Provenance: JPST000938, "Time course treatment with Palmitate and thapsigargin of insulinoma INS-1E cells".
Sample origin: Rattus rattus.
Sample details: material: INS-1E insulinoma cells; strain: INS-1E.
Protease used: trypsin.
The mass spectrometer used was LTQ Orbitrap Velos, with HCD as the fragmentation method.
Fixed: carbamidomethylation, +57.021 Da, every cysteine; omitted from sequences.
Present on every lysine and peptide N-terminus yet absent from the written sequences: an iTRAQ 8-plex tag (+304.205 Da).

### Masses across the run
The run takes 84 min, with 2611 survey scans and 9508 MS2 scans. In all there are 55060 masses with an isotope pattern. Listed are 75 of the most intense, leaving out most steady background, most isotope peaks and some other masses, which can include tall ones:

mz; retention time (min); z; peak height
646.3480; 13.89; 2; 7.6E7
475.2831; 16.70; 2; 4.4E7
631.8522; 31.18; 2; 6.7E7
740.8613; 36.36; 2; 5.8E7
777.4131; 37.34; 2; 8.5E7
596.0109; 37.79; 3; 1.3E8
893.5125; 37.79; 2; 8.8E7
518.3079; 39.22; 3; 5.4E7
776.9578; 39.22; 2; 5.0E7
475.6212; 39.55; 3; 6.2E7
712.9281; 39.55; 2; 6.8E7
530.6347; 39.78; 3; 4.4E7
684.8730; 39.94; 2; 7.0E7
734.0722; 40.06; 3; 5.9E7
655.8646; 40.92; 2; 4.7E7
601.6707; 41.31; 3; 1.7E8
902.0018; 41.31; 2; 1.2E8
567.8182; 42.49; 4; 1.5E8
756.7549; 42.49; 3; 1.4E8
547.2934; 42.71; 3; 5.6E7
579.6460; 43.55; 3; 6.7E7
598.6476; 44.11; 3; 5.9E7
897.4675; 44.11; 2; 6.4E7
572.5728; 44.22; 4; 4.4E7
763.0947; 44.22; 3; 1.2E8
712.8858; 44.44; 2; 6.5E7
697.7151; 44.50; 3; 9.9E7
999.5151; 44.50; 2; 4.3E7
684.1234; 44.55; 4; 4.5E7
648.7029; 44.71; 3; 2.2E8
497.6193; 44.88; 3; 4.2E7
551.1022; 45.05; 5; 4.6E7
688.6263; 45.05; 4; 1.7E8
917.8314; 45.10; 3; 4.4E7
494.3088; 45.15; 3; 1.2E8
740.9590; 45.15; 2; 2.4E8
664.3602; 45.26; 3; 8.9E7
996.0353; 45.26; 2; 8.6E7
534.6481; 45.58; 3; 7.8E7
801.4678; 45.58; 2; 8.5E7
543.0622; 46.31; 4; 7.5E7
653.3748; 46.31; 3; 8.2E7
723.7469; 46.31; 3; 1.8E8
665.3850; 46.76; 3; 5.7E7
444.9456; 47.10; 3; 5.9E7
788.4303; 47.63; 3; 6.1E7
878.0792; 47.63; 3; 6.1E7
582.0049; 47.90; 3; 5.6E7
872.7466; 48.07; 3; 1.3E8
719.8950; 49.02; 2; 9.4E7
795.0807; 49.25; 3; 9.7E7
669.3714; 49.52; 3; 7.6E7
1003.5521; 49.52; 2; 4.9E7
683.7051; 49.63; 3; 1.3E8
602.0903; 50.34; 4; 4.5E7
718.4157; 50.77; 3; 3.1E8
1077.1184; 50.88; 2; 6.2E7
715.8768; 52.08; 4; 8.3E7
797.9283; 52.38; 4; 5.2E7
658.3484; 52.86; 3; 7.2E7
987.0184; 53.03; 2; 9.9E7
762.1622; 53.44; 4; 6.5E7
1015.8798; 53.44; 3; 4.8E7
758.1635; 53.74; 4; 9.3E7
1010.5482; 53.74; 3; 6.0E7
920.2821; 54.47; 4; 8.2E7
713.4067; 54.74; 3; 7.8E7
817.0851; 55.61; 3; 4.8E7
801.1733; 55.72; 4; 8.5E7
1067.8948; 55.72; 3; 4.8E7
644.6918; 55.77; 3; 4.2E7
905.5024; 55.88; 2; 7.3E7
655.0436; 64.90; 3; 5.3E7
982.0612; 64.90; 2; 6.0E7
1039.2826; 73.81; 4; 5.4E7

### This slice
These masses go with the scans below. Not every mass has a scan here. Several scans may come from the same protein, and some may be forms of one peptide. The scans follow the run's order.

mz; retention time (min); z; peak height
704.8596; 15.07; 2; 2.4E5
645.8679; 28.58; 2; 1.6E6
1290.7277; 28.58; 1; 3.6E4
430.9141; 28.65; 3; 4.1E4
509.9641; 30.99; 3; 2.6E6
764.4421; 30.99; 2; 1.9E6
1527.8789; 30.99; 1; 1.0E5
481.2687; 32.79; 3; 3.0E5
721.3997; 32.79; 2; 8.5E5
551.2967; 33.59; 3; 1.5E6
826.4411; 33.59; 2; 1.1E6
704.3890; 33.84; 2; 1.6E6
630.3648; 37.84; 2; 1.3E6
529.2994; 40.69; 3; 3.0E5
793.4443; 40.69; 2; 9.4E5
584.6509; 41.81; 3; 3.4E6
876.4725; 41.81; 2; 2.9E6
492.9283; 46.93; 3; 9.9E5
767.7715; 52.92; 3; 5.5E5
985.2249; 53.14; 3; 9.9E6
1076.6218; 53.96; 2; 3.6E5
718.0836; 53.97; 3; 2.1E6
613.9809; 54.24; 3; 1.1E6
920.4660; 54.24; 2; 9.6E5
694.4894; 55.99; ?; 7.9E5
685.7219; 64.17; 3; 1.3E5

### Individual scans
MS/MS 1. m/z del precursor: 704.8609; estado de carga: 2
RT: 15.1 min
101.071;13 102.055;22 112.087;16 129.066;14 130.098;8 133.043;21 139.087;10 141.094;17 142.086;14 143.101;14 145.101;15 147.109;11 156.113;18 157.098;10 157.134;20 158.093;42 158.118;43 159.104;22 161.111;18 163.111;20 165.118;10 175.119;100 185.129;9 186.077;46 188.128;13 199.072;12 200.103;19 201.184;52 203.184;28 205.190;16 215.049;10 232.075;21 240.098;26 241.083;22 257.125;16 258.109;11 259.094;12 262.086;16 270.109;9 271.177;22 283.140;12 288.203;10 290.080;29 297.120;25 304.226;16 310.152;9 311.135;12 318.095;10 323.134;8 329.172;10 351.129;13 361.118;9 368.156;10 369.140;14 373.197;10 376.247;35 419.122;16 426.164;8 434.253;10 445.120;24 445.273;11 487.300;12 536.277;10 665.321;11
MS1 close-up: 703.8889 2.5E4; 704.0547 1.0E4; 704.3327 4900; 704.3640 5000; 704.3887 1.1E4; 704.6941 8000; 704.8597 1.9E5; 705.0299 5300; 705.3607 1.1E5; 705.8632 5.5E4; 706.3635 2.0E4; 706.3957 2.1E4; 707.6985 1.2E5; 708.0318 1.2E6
Annotated peaks: [(175.119, "y1 +R"), (288.203, "y2 +L"), (487.300, "y5 +GAA"), (376.247, "b1 +A"), (536.277, "b2 +C"), (665.321, "b3 +E"), (158.093, "y1-NH3"), (271.177, "y2-NH3"), (200.103, "internal-GAA"), (257.125, "internal-QGA"), (419.122, "internal-CEE"), (101.071, "immonium Q"), (102.055, "immonium E"), (112.087, "immonium R-NH3"), (133.043, "immonium C(cam)")]
Proposed peptide: ACEEQGAALR (prob. 99%)
Source protein: EMAP like 2 (Eml2, A0A8L2QPN8, Rattus norvegicus)

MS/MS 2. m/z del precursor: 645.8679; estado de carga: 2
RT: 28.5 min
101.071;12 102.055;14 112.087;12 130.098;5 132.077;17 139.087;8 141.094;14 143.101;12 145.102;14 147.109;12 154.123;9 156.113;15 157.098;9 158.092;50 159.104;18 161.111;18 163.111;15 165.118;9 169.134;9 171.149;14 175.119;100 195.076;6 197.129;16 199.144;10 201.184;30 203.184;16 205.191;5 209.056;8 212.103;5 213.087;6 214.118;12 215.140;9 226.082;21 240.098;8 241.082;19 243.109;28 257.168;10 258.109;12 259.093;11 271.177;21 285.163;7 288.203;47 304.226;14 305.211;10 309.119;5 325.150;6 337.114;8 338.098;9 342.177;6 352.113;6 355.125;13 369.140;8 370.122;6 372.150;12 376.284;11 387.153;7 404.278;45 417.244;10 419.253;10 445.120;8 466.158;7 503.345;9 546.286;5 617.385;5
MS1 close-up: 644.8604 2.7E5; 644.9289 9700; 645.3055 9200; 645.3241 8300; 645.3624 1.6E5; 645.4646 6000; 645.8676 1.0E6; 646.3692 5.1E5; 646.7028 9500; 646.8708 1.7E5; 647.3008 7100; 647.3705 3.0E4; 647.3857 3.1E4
Annotated peaks: [(175.119, "y1 +R"), (288.203, "y2 +L"), (417.244, "y3 +E"), (546.286, "y4 +E"), (404.278, "b1 +V"), (503.345, "b2 +V"), (617.385, "b3 +N"), (158.092, "y1-NH3"), (271.177, "y2-NH3"), (376.284, "a1"), (342.177, "internal-VNQ"), (369.140, "internal-QEE-H2O"), (372.150, "internal-NQE"), (387.153, "internal-QEE"), (101.071, "immonium Q"), (102.055, "immonium E"), (112.087, "immonium R-NH3"), (305.211, "cleaved tag")]
Proposed peptide: VVNQEELR (prob. 99%)
Source protein: Zinc finger protein 830 (Znf830, Q3MHS2, Rattus norvegicus)

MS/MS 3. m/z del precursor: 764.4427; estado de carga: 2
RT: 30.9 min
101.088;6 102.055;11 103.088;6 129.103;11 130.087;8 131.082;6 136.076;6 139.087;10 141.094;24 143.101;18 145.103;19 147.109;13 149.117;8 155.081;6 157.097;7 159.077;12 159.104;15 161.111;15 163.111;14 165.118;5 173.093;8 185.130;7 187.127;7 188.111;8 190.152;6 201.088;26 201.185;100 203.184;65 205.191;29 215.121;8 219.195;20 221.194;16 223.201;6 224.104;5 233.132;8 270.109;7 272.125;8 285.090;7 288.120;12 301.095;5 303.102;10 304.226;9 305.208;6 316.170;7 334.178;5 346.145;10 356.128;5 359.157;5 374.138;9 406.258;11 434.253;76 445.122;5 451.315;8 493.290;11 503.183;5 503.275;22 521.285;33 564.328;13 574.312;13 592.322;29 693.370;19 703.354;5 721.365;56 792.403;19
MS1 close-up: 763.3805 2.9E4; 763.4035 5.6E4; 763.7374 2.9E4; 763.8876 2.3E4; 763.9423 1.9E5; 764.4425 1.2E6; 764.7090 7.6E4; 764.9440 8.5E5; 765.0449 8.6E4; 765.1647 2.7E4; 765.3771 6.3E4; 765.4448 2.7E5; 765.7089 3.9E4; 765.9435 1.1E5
Annotated peaks: [(451.315, "y1 +K"), (434.253, "b1 +E"), (521.285, "b2 +S"), (592.322, "b3 +A"), (721.365, "b4 +E"), (792.403, "b5 +A"), (503.275, "b2-H2O"), (574.312, "b3-H2O"), (703.354, "b4-H2O"), (406.258, "a1"), (493.290, "a2"), (564.328, "a3"), (693.370, "a4"), (270.109, "internal-SAE-H2O"), (272.125, "internal-AEA"), (288.120, "internal-SAE"), (359.157, "internal-SAEA"), (102.055, "immonium E"), (305.208, "cleaved tag")]
Proposed peptide: ESAEALATK (prob. 99%)
Source protein: Shootin-1 (Shtn1, A0MZ67, Rattus norvegicus)

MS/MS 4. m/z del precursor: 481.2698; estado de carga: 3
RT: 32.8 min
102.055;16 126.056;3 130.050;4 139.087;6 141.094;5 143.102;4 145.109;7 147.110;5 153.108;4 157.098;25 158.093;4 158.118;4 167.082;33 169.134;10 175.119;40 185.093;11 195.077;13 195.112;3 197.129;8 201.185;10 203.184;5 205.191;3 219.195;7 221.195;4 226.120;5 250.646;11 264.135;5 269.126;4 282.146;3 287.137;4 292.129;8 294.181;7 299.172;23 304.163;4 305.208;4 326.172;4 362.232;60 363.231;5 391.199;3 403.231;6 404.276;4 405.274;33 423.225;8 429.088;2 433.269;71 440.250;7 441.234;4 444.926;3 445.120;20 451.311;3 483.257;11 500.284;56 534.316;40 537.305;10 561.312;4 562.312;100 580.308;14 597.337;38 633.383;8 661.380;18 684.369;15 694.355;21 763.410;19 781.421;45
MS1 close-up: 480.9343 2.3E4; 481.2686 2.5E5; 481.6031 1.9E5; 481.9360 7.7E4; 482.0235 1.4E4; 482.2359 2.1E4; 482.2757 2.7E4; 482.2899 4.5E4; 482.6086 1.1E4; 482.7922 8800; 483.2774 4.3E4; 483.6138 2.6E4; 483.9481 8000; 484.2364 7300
Annotated peaks: [(175.119, "y1 +R"), (304.163, "y2 +E"), (403.231, "y3 +V"), (500.284, "y4 +P"), (250.646, "y4++"), (597.337, "y5 +P"), (299.172, "y5++"), (684.369, "y6 +S"), (781.421, "y7 +P"), (362.232, "b1 +G"), (433.269, "b2 +A"), (562.312, "b3 +E"), (661.380, "b4 +V"), (158.093, "y1-NH3"), (287.137, "y2-NH3"), (483.257, "y4-NH3"), (580.308, "y5-NH3"), (763.410, "y7-H2O"), (405.274, "a2"), (534.316, "a3"), (633.383, "a4"), (157.098, "internal-PS-CO"), (167.082, "internal-PS-H2O"), (169.134, "internal-VP-CO"), (185.093, "internal-PS"), (195.112, "internal-PP"), (197.129, "internal-VP"), (264.135, "internal-PSP-H2O"), (282.146, "internal-PSP"), (294.181, "internal-PPV"), (326.172, "internal-EVP"), (423.225, "internal-PPVE"), (102.055, "immonium E"), (305.208, "cleaved tag"), (363.231, "b1 13C")]
Proposed peptide: GAEVPSPPVER (prob. 99%)
Source protein: Zinc phosphodiesterase ELAC protein 2 (Elac2, A0A8I6AHK2, Rattus norvegicus)

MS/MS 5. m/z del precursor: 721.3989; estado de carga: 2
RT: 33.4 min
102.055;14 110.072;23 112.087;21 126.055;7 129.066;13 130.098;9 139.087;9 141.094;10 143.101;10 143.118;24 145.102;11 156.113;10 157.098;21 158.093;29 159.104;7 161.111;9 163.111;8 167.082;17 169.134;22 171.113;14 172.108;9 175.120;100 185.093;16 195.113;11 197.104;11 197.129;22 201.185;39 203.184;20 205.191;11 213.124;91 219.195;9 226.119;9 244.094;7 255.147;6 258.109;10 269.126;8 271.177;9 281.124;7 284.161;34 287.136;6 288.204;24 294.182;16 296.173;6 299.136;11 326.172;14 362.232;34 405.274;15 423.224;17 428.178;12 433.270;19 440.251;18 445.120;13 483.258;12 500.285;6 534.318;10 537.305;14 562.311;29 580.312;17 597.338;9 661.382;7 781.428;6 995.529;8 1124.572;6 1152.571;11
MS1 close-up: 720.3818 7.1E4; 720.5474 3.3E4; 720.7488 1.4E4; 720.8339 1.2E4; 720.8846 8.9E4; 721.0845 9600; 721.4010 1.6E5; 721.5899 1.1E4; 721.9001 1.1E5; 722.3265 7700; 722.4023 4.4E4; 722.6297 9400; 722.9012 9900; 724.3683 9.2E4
Same neutral mass as scan 4, in a different charge state. Shared peaks include that scan's b1, b2, b3, b4, y1, y4, y5 and y7.
Annotated peaks: [(175.120, "y1 +R"), (500.285, "y4 +PVE"), (597.338, "y5 +P"), (781.428, "y7 +PS"), (362.232, "b1 +G"), (433.270, "b2 +A"), (562.311, "b3 +E"), (661.382, "b4 +V"), (158.093, "y1-NH3"), (287.136, "y2-NH3"), (483.258, "y4-NH3"), (580.312, "y5-NH3"), (405.274, "a2"), (534.318, "a3"), (284.161, "internal-VPS"), (294.182, "internal-PPV"), (326.172, "internal-EVP"), (423.224, "internal-PPVE"), (102.055, "immonium E"), (112.087, "immonium R-NH3")]
Proposed peptide: GAEVPSPPVER (prob. 99%)
Source protein: Zinc phosphodiesterase ELAC protein 2 (Elac2, A0A8I6AHK2, Rattus norvegicus)

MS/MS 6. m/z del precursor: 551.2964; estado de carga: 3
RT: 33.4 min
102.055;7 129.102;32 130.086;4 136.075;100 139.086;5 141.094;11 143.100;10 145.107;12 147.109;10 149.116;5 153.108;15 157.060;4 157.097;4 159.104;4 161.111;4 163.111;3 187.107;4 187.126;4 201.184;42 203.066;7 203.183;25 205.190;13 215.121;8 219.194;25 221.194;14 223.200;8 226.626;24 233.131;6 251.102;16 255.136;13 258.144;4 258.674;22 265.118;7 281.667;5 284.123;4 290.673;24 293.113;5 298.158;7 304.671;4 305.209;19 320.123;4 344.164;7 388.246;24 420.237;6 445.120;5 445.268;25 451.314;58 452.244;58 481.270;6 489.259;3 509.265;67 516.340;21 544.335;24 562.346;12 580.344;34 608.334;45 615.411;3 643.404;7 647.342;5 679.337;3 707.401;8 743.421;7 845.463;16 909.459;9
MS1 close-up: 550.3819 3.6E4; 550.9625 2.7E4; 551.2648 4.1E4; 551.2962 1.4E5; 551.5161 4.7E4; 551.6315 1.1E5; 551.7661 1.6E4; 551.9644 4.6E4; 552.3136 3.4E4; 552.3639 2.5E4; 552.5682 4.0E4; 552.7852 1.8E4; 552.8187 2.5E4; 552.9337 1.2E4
Annotated peaks: [(451.314, "y1 +K"), (743.421, "y3 +YE"), (452.244, "b1 +M(+15.99)"), (509.265, "b2 +G"), (608.334, "b3 +V"), (707.401, "b4 +V"), (909.459, "b6 +SD"), (562.346, "y2-H2O"), (445.268, "b2-CH4SO"), (544.335, "b3-CH4SO"), (643.404, "b4-CH4SO"), (845.463, "b6-CH4SO"), (481.270, "a2"), (129.102, "internal-GV-CO"), (157.097, "internal-GV"), (187.107, "internal-VS"), (203.066, "internal-SD"), (265.118, "internal-YE-CO"), (293.113, "internal-YE"), (102.055, "immonium E"), (136.075, "immonium Y"), (305.209, "cleaved tag")]
Proposed peptide: M(+15.99)GVVSDYEK (prob. 99%)
Source protein: Ubiquitin-like modifier-activating enzyme 5 (Uba5, Q5M7A4, Rattus norvegicus)

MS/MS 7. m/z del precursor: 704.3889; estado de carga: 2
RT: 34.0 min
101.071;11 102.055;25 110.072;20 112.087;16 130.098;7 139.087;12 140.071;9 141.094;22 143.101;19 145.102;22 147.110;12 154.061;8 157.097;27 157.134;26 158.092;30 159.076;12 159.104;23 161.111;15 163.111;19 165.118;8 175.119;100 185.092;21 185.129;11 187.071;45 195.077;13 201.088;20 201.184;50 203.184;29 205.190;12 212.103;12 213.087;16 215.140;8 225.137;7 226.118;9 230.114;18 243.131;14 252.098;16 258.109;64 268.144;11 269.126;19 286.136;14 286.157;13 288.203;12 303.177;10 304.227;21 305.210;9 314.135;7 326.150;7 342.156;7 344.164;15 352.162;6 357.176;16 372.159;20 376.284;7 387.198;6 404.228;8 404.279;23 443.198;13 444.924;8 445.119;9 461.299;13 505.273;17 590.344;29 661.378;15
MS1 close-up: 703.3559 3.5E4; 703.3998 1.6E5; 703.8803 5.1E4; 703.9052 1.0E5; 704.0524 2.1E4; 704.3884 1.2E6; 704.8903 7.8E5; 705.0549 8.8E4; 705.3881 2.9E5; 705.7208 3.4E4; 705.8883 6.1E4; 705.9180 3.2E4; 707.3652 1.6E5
Annotated peaks: [(175.119, "y1 +R"), (303.177, "y2 +Q"), (404.228, "y3 +T"), (505.273, "y4 +T"), (404.279, "b1 +V"), (461.299, "b2 +G"), (590.344, "b3 +E"), (661.378, "b4 +A"), (158.092, "y1-NH3"), (286.157, "y2-NH3"), (387.198, "y3-NH3"), (376.284, "a1"), (258.109, "internal-GEA"), (101.071, "immonium Q"), (102.055, "immonium E"), (112.087, "immonium R-NH3"), (305.210, "cleaved tag")]
Proposed peptide: VGEAIETTQR (prob. 99%)
Source protein: RAN binding protein 10 (Ranbp10, D3Z7Z5, Rattus norvegicus)

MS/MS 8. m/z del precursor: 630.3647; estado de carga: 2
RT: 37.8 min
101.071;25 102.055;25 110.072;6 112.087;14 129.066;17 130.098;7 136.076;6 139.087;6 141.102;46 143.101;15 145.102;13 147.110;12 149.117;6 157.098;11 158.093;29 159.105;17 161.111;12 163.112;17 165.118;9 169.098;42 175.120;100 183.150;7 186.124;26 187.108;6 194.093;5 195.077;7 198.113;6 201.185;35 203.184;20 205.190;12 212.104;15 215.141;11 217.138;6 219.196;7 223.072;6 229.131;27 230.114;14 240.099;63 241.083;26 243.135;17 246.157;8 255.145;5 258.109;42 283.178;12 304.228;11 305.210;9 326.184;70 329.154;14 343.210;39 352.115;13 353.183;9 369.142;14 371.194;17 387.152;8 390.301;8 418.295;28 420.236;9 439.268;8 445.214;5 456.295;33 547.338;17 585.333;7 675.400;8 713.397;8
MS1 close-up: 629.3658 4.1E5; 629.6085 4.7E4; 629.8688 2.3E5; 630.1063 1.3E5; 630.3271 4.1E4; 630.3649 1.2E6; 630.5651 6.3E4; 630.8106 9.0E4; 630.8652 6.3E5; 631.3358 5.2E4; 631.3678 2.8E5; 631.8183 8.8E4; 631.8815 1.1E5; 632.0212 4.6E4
Annotated peaks: [(175.120, "y1 +R"), (246.157, "y2 +A"), (343.210, "y3 +P"), (456.295, "y4 +L"), (585.333, "y5 +E"), (713.397, "y6 +Q"), (418.295, "b1 +I"), (547.338, "b2 +E"), (675.400, "b3 +Q"), (158.093, "y1-NH3"), (229.131, "y2-NH3"), (326.184, "y3-NH3"), (439.268, "y4-NH3"), (390.301, "a1"), (353.183, "internal-QEL-H2O"), (369.142, "internal-EQE-H2O"), (371.194, "internal-QEL"), (387.152, "internal-EQE"), (101.071, "immonium Q"), (102.055, "immonium E"), (112.087, "immonium R-NH3"), (305.210, "cleaved tag")]
Proposed peptide: IEQELPAR (prob. 99%)
Source protein: Neuronal pentraxin receptor (Nptxr, O35764, Rattus norvegicus)

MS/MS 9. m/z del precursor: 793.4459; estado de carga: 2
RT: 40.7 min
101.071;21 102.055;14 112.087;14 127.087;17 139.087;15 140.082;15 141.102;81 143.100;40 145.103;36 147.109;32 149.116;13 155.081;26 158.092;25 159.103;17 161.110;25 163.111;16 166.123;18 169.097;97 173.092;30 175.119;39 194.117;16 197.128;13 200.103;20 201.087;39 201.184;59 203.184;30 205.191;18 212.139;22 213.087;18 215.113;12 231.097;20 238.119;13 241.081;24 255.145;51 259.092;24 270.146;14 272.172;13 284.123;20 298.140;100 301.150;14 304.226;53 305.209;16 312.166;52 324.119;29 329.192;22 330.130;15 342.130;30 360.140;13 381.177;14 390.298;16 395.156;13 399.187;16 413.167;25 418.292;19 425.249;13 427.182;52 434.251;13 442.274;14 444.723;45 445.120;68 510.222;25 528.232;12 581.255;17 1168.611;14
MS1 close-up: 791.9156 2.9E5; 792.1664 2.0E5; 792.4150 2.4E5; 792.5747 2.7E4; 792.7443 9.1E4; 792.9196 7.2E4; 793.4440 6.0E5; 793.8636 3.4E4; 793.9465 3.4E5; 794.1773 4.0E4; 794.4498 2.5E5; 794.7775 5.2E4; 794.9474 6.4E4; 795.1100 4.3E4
Annotated peaks: [(175.119, "y1 +R"), (272.172, "y2 +P"), (329.192, "y3 +G"), (442.274, "y4 +L"), (1168.611, "y11"), (418.292, "b1 +I"), (158.092, "y1-NH3"), (255.145, "y2-NH3"), (312.166, "y3-NH3"), (425.249, "y4-NH3"), (390.298, "a1"), (101.071, "immonium Q"), (102.055, "immonium E"), (112.087, "immonium R-NH3"), (305.209, "cleaved tag")]
Proposed peptide: IPAEETAQLGPR (prob. 90%)
Source protein: SPG11 vesicle trafficking associated, spatacsin (Spg11, A0A0G2JZP7, Rattus norvegicus)

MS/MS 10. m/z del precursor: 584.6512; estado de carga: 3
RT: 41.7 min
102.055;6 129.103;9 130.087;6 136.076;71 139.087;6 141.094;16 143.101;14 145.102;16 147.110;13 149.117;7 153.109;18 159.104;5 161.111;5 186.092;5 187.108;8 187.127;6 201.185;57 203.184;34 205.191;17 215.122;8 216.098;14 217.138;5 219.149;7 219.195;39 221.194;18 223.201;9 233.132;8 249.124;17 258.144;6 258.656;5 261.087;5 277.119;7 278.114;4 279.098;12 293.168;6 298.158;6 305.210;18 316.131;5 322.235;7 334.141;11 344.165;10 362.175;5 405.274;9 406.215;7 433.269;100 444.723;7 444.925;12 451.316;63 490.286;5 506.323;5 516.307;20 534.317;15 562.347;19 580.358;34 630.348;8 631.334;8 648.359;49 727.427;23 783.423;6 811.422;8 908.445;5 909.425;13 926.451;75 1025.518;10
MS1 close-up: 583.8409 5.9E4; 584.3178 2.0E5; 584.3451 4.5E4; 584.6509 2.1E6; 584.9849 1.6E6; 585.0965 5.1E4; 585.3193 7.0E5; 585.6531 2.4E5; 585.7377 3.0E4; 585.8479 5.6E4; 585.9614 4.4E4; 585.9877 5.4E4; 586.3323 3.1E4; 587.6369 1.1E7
Annotated peaks: [(451.316, "y1 +K"), (580.358, "y2 +E"), (727.427, "y3 +F"), (433.269, "b1 +Q"), (534.317, "b2 +T"), (648.359, "b3 +N"), (811.422, "b4 +Y"), (926.451, "b5 +D"), (1025.518, "b6 +V"), (562.347, "y2-H2O"), (516.307, "b2-H2O"), (630.348, "b3-H2O"), (631.334, "b3-NH3"), (908.445, "b5-H2O"), (909.425, "b5-NH3"), (405.274, "a1"), (506.323, "a2"), (783.423, "a4"), (216.098, "internal-TN"), (249.124, "internal-FE-CO"), (277.119, "internal-FE"), (278.114, "internal-NY"), (279.098, "internal-YD"), (362.175, "internal-DVF"), (102.055, "immonium E"), (136.076, "immonium Y"), (305.210, "cleaved tag")]
Proposed peptide: QTNYDVFEK (prob. 99%)
Source protein: Small ribosomal subunit protein uS15m (Mrps15, Q5XI37, Rattus norvegicus)

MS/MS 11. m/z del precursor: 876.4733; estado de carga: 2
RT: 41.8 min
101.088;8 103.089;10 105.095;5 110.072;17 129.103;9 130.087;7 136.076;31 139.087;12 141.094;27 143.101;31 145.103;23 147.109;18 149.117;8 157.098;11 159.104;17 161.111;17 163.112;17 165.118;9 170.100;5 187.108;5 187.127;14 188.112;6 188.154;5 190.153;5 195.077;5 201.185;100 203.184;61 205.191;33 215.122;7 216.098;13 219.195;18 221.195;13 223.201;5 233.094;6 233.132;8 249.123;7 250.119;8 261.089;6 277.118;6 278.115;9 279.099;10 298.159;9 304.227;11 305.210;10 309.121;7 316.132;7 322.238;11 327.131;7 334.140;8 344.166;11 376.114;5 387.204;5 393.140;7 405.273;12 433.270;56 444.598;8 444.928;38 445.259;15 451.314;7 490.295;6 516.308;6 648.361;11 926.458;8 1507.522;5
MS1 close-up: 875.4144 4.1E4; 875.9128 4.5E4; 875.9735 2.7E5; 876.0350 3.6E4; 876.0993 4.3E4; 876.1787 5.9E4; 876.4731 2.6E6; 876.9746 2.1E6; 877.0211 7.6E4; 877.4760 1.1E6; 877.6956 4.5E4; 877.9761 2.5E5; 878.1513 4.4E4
The same neutral mass as scan 10, in a different charge state and at about the same time. Recurring here: scan 10's b1, b3, b5 and y1.
Annotated peaks: [(451.314, "y1 +K"), (433.270, "b1 +Q"), (648.361, "b3 +TN"), (926.458, "b5 +YD"), (516.308, "b2-H2O"), (405.273, "a1"), (136.076, "immonium Y"), (305.210, "cleaved tag")]
Proposed peptide: QTNYDVFEK (prob. 90%)
Source protein: Small ribosomal subunit protein uS15m (Mrps15, Q5XI37, Rattus norvegicus)

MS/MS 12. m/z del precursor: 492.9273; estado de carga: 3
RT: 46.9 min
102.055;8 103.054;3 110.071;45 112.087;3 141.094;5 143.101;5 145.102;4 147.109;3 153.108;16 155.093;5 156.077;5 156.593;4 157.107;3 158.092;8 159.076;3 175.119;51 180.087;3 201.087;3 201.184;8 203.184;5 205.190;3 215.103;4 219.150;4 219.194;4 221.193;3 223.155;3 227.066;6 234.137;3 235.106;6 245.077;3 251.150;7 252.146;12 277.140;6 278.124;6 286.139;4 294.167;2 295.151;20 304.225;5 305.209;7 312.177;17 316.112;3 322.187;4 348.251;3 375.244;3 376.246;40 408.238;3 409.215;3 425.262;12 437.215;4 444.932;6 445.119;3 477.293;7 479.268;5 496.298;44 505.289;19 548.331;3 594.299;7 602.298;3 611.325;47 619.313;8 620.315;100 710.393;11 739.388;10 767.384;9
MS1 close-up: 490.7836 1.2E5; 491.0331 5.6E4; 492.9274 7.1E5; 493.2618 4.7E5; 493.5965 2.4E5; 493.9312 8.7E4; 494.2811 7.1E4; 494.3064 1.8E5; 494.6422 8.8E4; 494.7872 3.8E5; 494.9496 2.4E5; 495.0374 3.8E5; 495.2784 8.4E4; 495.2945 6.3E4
Annotated peaks: [(175.119, "y1 +R"), (312.177, "y2 +H"), (156.593, "y2++"), (425.262, "y3 +L"), (496.298, "y4 +A"), (611.325, "y5 +D"), (710.393, "y6 +V"), (376.246, "b1 +A"), (505.289, "b2 +E"), (620.315, "b3 +D"), (767.384, "b4 +F"), (157.107, "y1-H2O"), (158.092, "y1-NH3"), (294.167, "y2-H2O"), (295.151, "y2-NH3"), (408.238, "y3-NH3"), (479.268, "y4-NH3"), (594.299, "y5-NH3"), (602.298, "b3-H2O"), (348.251, "a1"), (477.293, "a2"), (739.388, "a4"), (215.103, "internal-VD"), (223.155, "internal-LH-CO"), (227.066, "internal-ED-H2O"), (245.077, "internal-ED"), (251.150, "internal-LH"), (286.139, "internal-VDA"), (322.187, "internal-ALH"), (437.215, "internal-DALH"), (102.055, "immonium E"), (110.071, "immonium H"), (112.087, "immonium R-NH3"), (305.209, "cleaved tag")]
Proposed peptide: AEDFVDALHR (prob. 99%)
Source protein: Far upstream element binding protein 3 (Fubp3, G3V829, Rattus norvegicus)

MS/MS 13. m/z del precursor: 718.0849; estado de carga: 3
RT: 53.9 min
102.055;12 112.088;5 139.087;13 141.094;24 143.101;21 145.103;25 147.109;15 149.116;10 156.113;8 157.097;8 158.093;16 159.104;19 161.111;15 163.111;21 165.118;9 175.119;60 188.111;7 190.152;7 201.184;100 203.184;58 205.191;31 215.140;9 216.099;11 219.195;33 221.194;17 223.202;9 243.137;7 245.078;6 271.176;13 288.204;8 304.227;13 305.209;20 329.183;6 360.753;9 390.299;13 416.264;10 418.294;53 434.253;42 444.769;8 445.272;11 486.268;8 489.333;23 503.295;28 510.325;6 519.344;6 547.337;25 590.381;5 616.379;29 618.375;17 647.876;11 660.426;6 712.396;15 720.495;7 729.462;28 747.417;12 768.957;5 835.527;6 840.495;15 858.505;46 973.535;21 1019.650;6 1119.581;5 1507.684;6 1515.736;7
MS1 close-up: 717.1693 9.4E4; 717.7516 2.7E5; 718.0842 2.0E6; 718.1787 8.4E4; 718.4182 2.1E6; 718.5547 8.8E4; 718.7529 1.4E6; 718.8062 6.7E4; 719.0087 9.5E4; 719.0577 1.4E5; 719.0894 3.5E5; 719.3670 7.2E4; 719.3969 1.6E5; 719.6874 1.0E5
Annotated peaks: [(175.119, "y1 +R"), (288.204, "y2 +I"), (416.264, "y3 +Q"), (503.295, "y4 +S"), (616.379, "y5 +L"), (729.462, "y6 +L"), (858.505, "y7 +E"), (973.535, "y8 +D"), (418.294, "b1 +L"), (489.333, "b2 +A"), (618.375, "b3 +E"), (747.417, "b4 +E"), (647.876, "b6++ +KD"), (712.396, "b7++ +E"), (768.957, "b8++ +L"), (158.093, "y1-NH3"), (271.176, "y2-NH3"), (486.268, "y4-NH3"), (840.495, "y7-H2O"), (390.299, "a1"), (329.183, "internal-LSQ"), (102.055, "immonium E"), (112.088, "immonium R-NH3"), (305.209, "cleaved tag")]
Proposed peptide: LAEEKDELLSQIR (prob. 99%)
Source protein: Leucine-rich repeat flightless-interacting protein 2 (Lrrfip2, Q4V7E8, Rattus norvegicus)

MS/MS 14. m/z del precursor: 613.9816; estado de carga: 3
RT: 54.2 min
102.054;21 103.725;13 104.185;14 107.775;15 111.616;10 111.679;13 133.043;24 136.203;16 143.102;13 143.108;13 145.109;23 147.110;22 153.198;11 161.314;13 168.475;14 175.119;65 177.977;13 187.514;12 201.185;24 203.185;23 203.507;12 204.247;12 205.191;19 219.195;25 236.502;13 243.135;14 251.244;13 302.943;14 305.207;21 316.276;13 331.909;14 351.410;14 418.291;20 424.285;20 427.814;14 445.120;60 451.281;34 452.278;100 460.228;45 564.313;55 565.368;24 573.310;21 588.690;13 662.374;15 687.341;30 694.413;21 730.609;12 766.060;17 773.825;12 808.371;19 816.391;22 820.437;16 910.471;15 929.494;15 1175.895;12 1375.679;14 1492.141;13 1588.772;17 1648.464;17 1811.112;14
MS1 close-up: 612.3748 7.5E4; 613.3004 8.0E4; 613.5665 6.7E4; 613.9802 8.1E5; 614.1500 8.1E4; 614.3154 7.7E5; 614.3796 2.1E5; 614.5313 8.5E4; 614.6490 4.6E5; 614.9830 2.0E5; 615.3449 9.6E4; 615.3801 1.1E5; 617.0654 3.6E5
Annotated peaks: [(175.119, "y1 +R"), (460.228, "y4 +GNN"), (573.310, "y5 +L"), (687.341, "y6 +N"), (816.391, "y7 +E"), (929.494, "y8 +L"), (452.278, "b1 +F"), (565.368, "b2 +I"), (694.413, "b3 +E"), (424.285, "a1"), (102.054, "immonium E"), (133.043, "immonium C(cam)")]
Proposed peptide: FIEGCLENLGNNR (prob. 99%)
Source protein: Ubiquitin carboxyl-terminal hydrolase 34 (Usp34, A0A8I5ZVK3, Rattus norvegicus)

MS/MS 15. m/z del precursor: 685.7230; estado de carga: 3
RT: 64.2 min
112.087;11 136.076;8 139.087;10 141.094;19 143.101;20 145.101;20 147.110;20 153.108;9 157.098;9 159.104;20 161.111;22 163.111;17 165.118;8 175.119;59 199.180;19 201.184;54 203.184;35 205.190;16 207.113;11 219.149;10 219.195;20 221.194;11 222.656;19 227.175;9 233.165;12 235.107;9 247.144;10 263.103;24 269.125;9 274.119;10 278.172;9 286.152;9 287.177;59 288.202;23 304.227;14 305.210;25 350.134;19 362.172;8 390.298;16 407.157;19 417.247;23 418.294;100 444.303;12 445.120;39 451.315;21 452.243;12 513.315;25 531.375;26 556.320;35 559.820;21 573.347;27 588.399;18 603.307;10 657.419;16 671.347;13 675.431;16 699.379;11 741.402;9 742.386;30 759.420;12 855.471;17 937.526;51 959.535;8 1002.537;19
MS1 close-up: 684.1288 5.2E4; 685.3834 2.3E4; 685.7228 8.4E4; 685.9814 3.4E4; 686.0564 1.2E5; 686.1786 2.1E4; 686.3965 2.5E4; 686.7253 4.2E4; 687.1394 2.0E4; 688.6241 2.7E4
Annotated peaks: [(175.119, "y1 +R"), (288.202, "y2 +I"), (444.303, "y3 +R"), (222.656, "y3++"), (573.347, "y4 +E"), (287.177, "y4++"), (759.420, "y6 +AD"), (559.820, "y9++ +VFI"), (418.294, "b1 +L"), (531.375, "b2 +L"), (588.399, "b3 +G"), (675.431, "b4 +S"), (937.526, "b6 +FD"), (556.320, "y4-NH3"), (278.172, "y4-H2O++"), (671.347, "y5-NH3"), (741.402, "y6-H2O"), (742.386, "y6-NH3"), (855.471, "y7-NH3"), (1002.537, "y8-NH3"), (657.419, "b4-H2O"), (390.298, "a1"), (207.113, "internal-SF-CO"), (219.149, "internal-VF-CO"), (235.107, "internal-SF"), (247.144, "internal-VF"), (263.103, "internal-FD"), (286.152, "internal-ER"), (350.134, "internal-SFD"), (362.172, "internal-FDV"), (407.157, "internal-GSFD"), (112.087, "immonium R-NH3"), (305.210, "cleaved tag")]
Proposed peptide: LLGSFDVFIADERIR (prob. 99%)
Source protein: Ribosomal L1 domain-containing protein 1 (Rsl1d1, A0A0G2JY68, Rattus norvegicus)

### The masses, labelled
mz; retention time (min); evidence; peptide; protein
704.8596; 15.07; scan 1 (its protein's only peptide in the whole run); ACEEQGAALR; Eml2 (rests on one peptide)
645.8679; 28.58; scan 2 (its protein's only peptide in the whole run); VVNQEELR; Znf830 (rests on one peptide)
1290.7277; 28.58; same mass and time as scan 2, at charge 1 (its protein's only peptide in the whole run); VVNQEELR; Znf830 (rests on one peptide)
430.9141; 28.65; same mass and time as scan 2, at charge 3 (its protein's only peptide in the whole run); VVNQEELR; Znf830 (rests on one peptide)
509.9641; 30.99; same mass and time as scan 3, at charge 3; ESAEALATK; Shtn1
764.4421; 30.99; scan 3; ESAEALATK; Shtn1
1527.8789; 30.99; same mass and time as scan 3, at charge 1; ESAEALATK; Shtn1
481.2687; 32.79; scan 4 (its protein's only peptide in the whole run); GAEVPSPPVER; Elac2 (rests on one peptide)
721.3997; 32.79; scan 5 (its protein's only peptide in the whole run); GAEVPSPPVER; Elac2 (rests on one peptide)
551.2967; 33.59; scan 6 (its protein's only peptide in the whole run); M(+15.99)GVVSDYEK; Uba5 (rests on one peptide)
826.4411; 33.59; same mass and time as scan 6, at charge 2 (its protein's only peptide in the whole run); M(+15.99)GVVSDYEK; Uba5 (rests on one peptide)
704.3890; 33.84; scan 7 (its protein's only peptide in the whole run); VGEAIETTQR; Ranbp10 (rests on one peptide)
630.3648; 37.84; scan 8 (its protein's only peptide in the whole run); IEQELPAR; Nptxr (rests on one peptide)
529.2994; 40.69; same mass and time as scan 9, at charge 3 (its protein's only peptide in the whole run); IPAEETAQLGPR; Spg11 (rests on one peptide)
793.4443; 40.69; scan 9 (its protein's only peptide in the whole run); IPAEETAQLGPR; Spg11 (rests on one peptide)
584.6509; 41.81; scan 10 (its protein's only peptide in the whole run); QTNYDVFEK; Mrps15 (rests on one peptide)
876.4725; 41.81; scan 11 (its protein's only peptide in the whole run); QTNYDVFEK; Mrps15 (rests on one peptide)
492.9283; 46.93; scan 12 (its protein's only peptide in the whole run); AEDFVDALHR; Fubp3 (rests on one peptide)
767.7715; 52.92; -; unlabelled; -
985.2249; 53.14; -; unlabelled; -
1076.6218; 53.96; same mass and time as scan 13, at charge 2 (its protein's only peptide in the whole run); LAEEKDELLSQIR; Lrrfip2 (rests on one peptide)
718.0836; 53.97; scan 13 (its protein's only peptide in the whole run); LAEEKDELLSQIR; Lrrfip2 (rests on one peptide)
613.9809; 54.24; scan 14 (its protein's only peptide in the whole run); FIEGCLENLGNNR; Usp34 (rests on one peptide)
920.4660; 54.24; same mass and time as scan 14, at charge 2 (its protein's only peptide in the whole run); FIEGCLENLGNNR; Usp34 (rests on one peptide)
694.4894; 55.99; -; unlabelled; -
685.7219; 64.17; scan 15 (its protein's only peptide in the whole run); LLGSFDVFIADERIR; Rsl1d1 (rests on one peptide)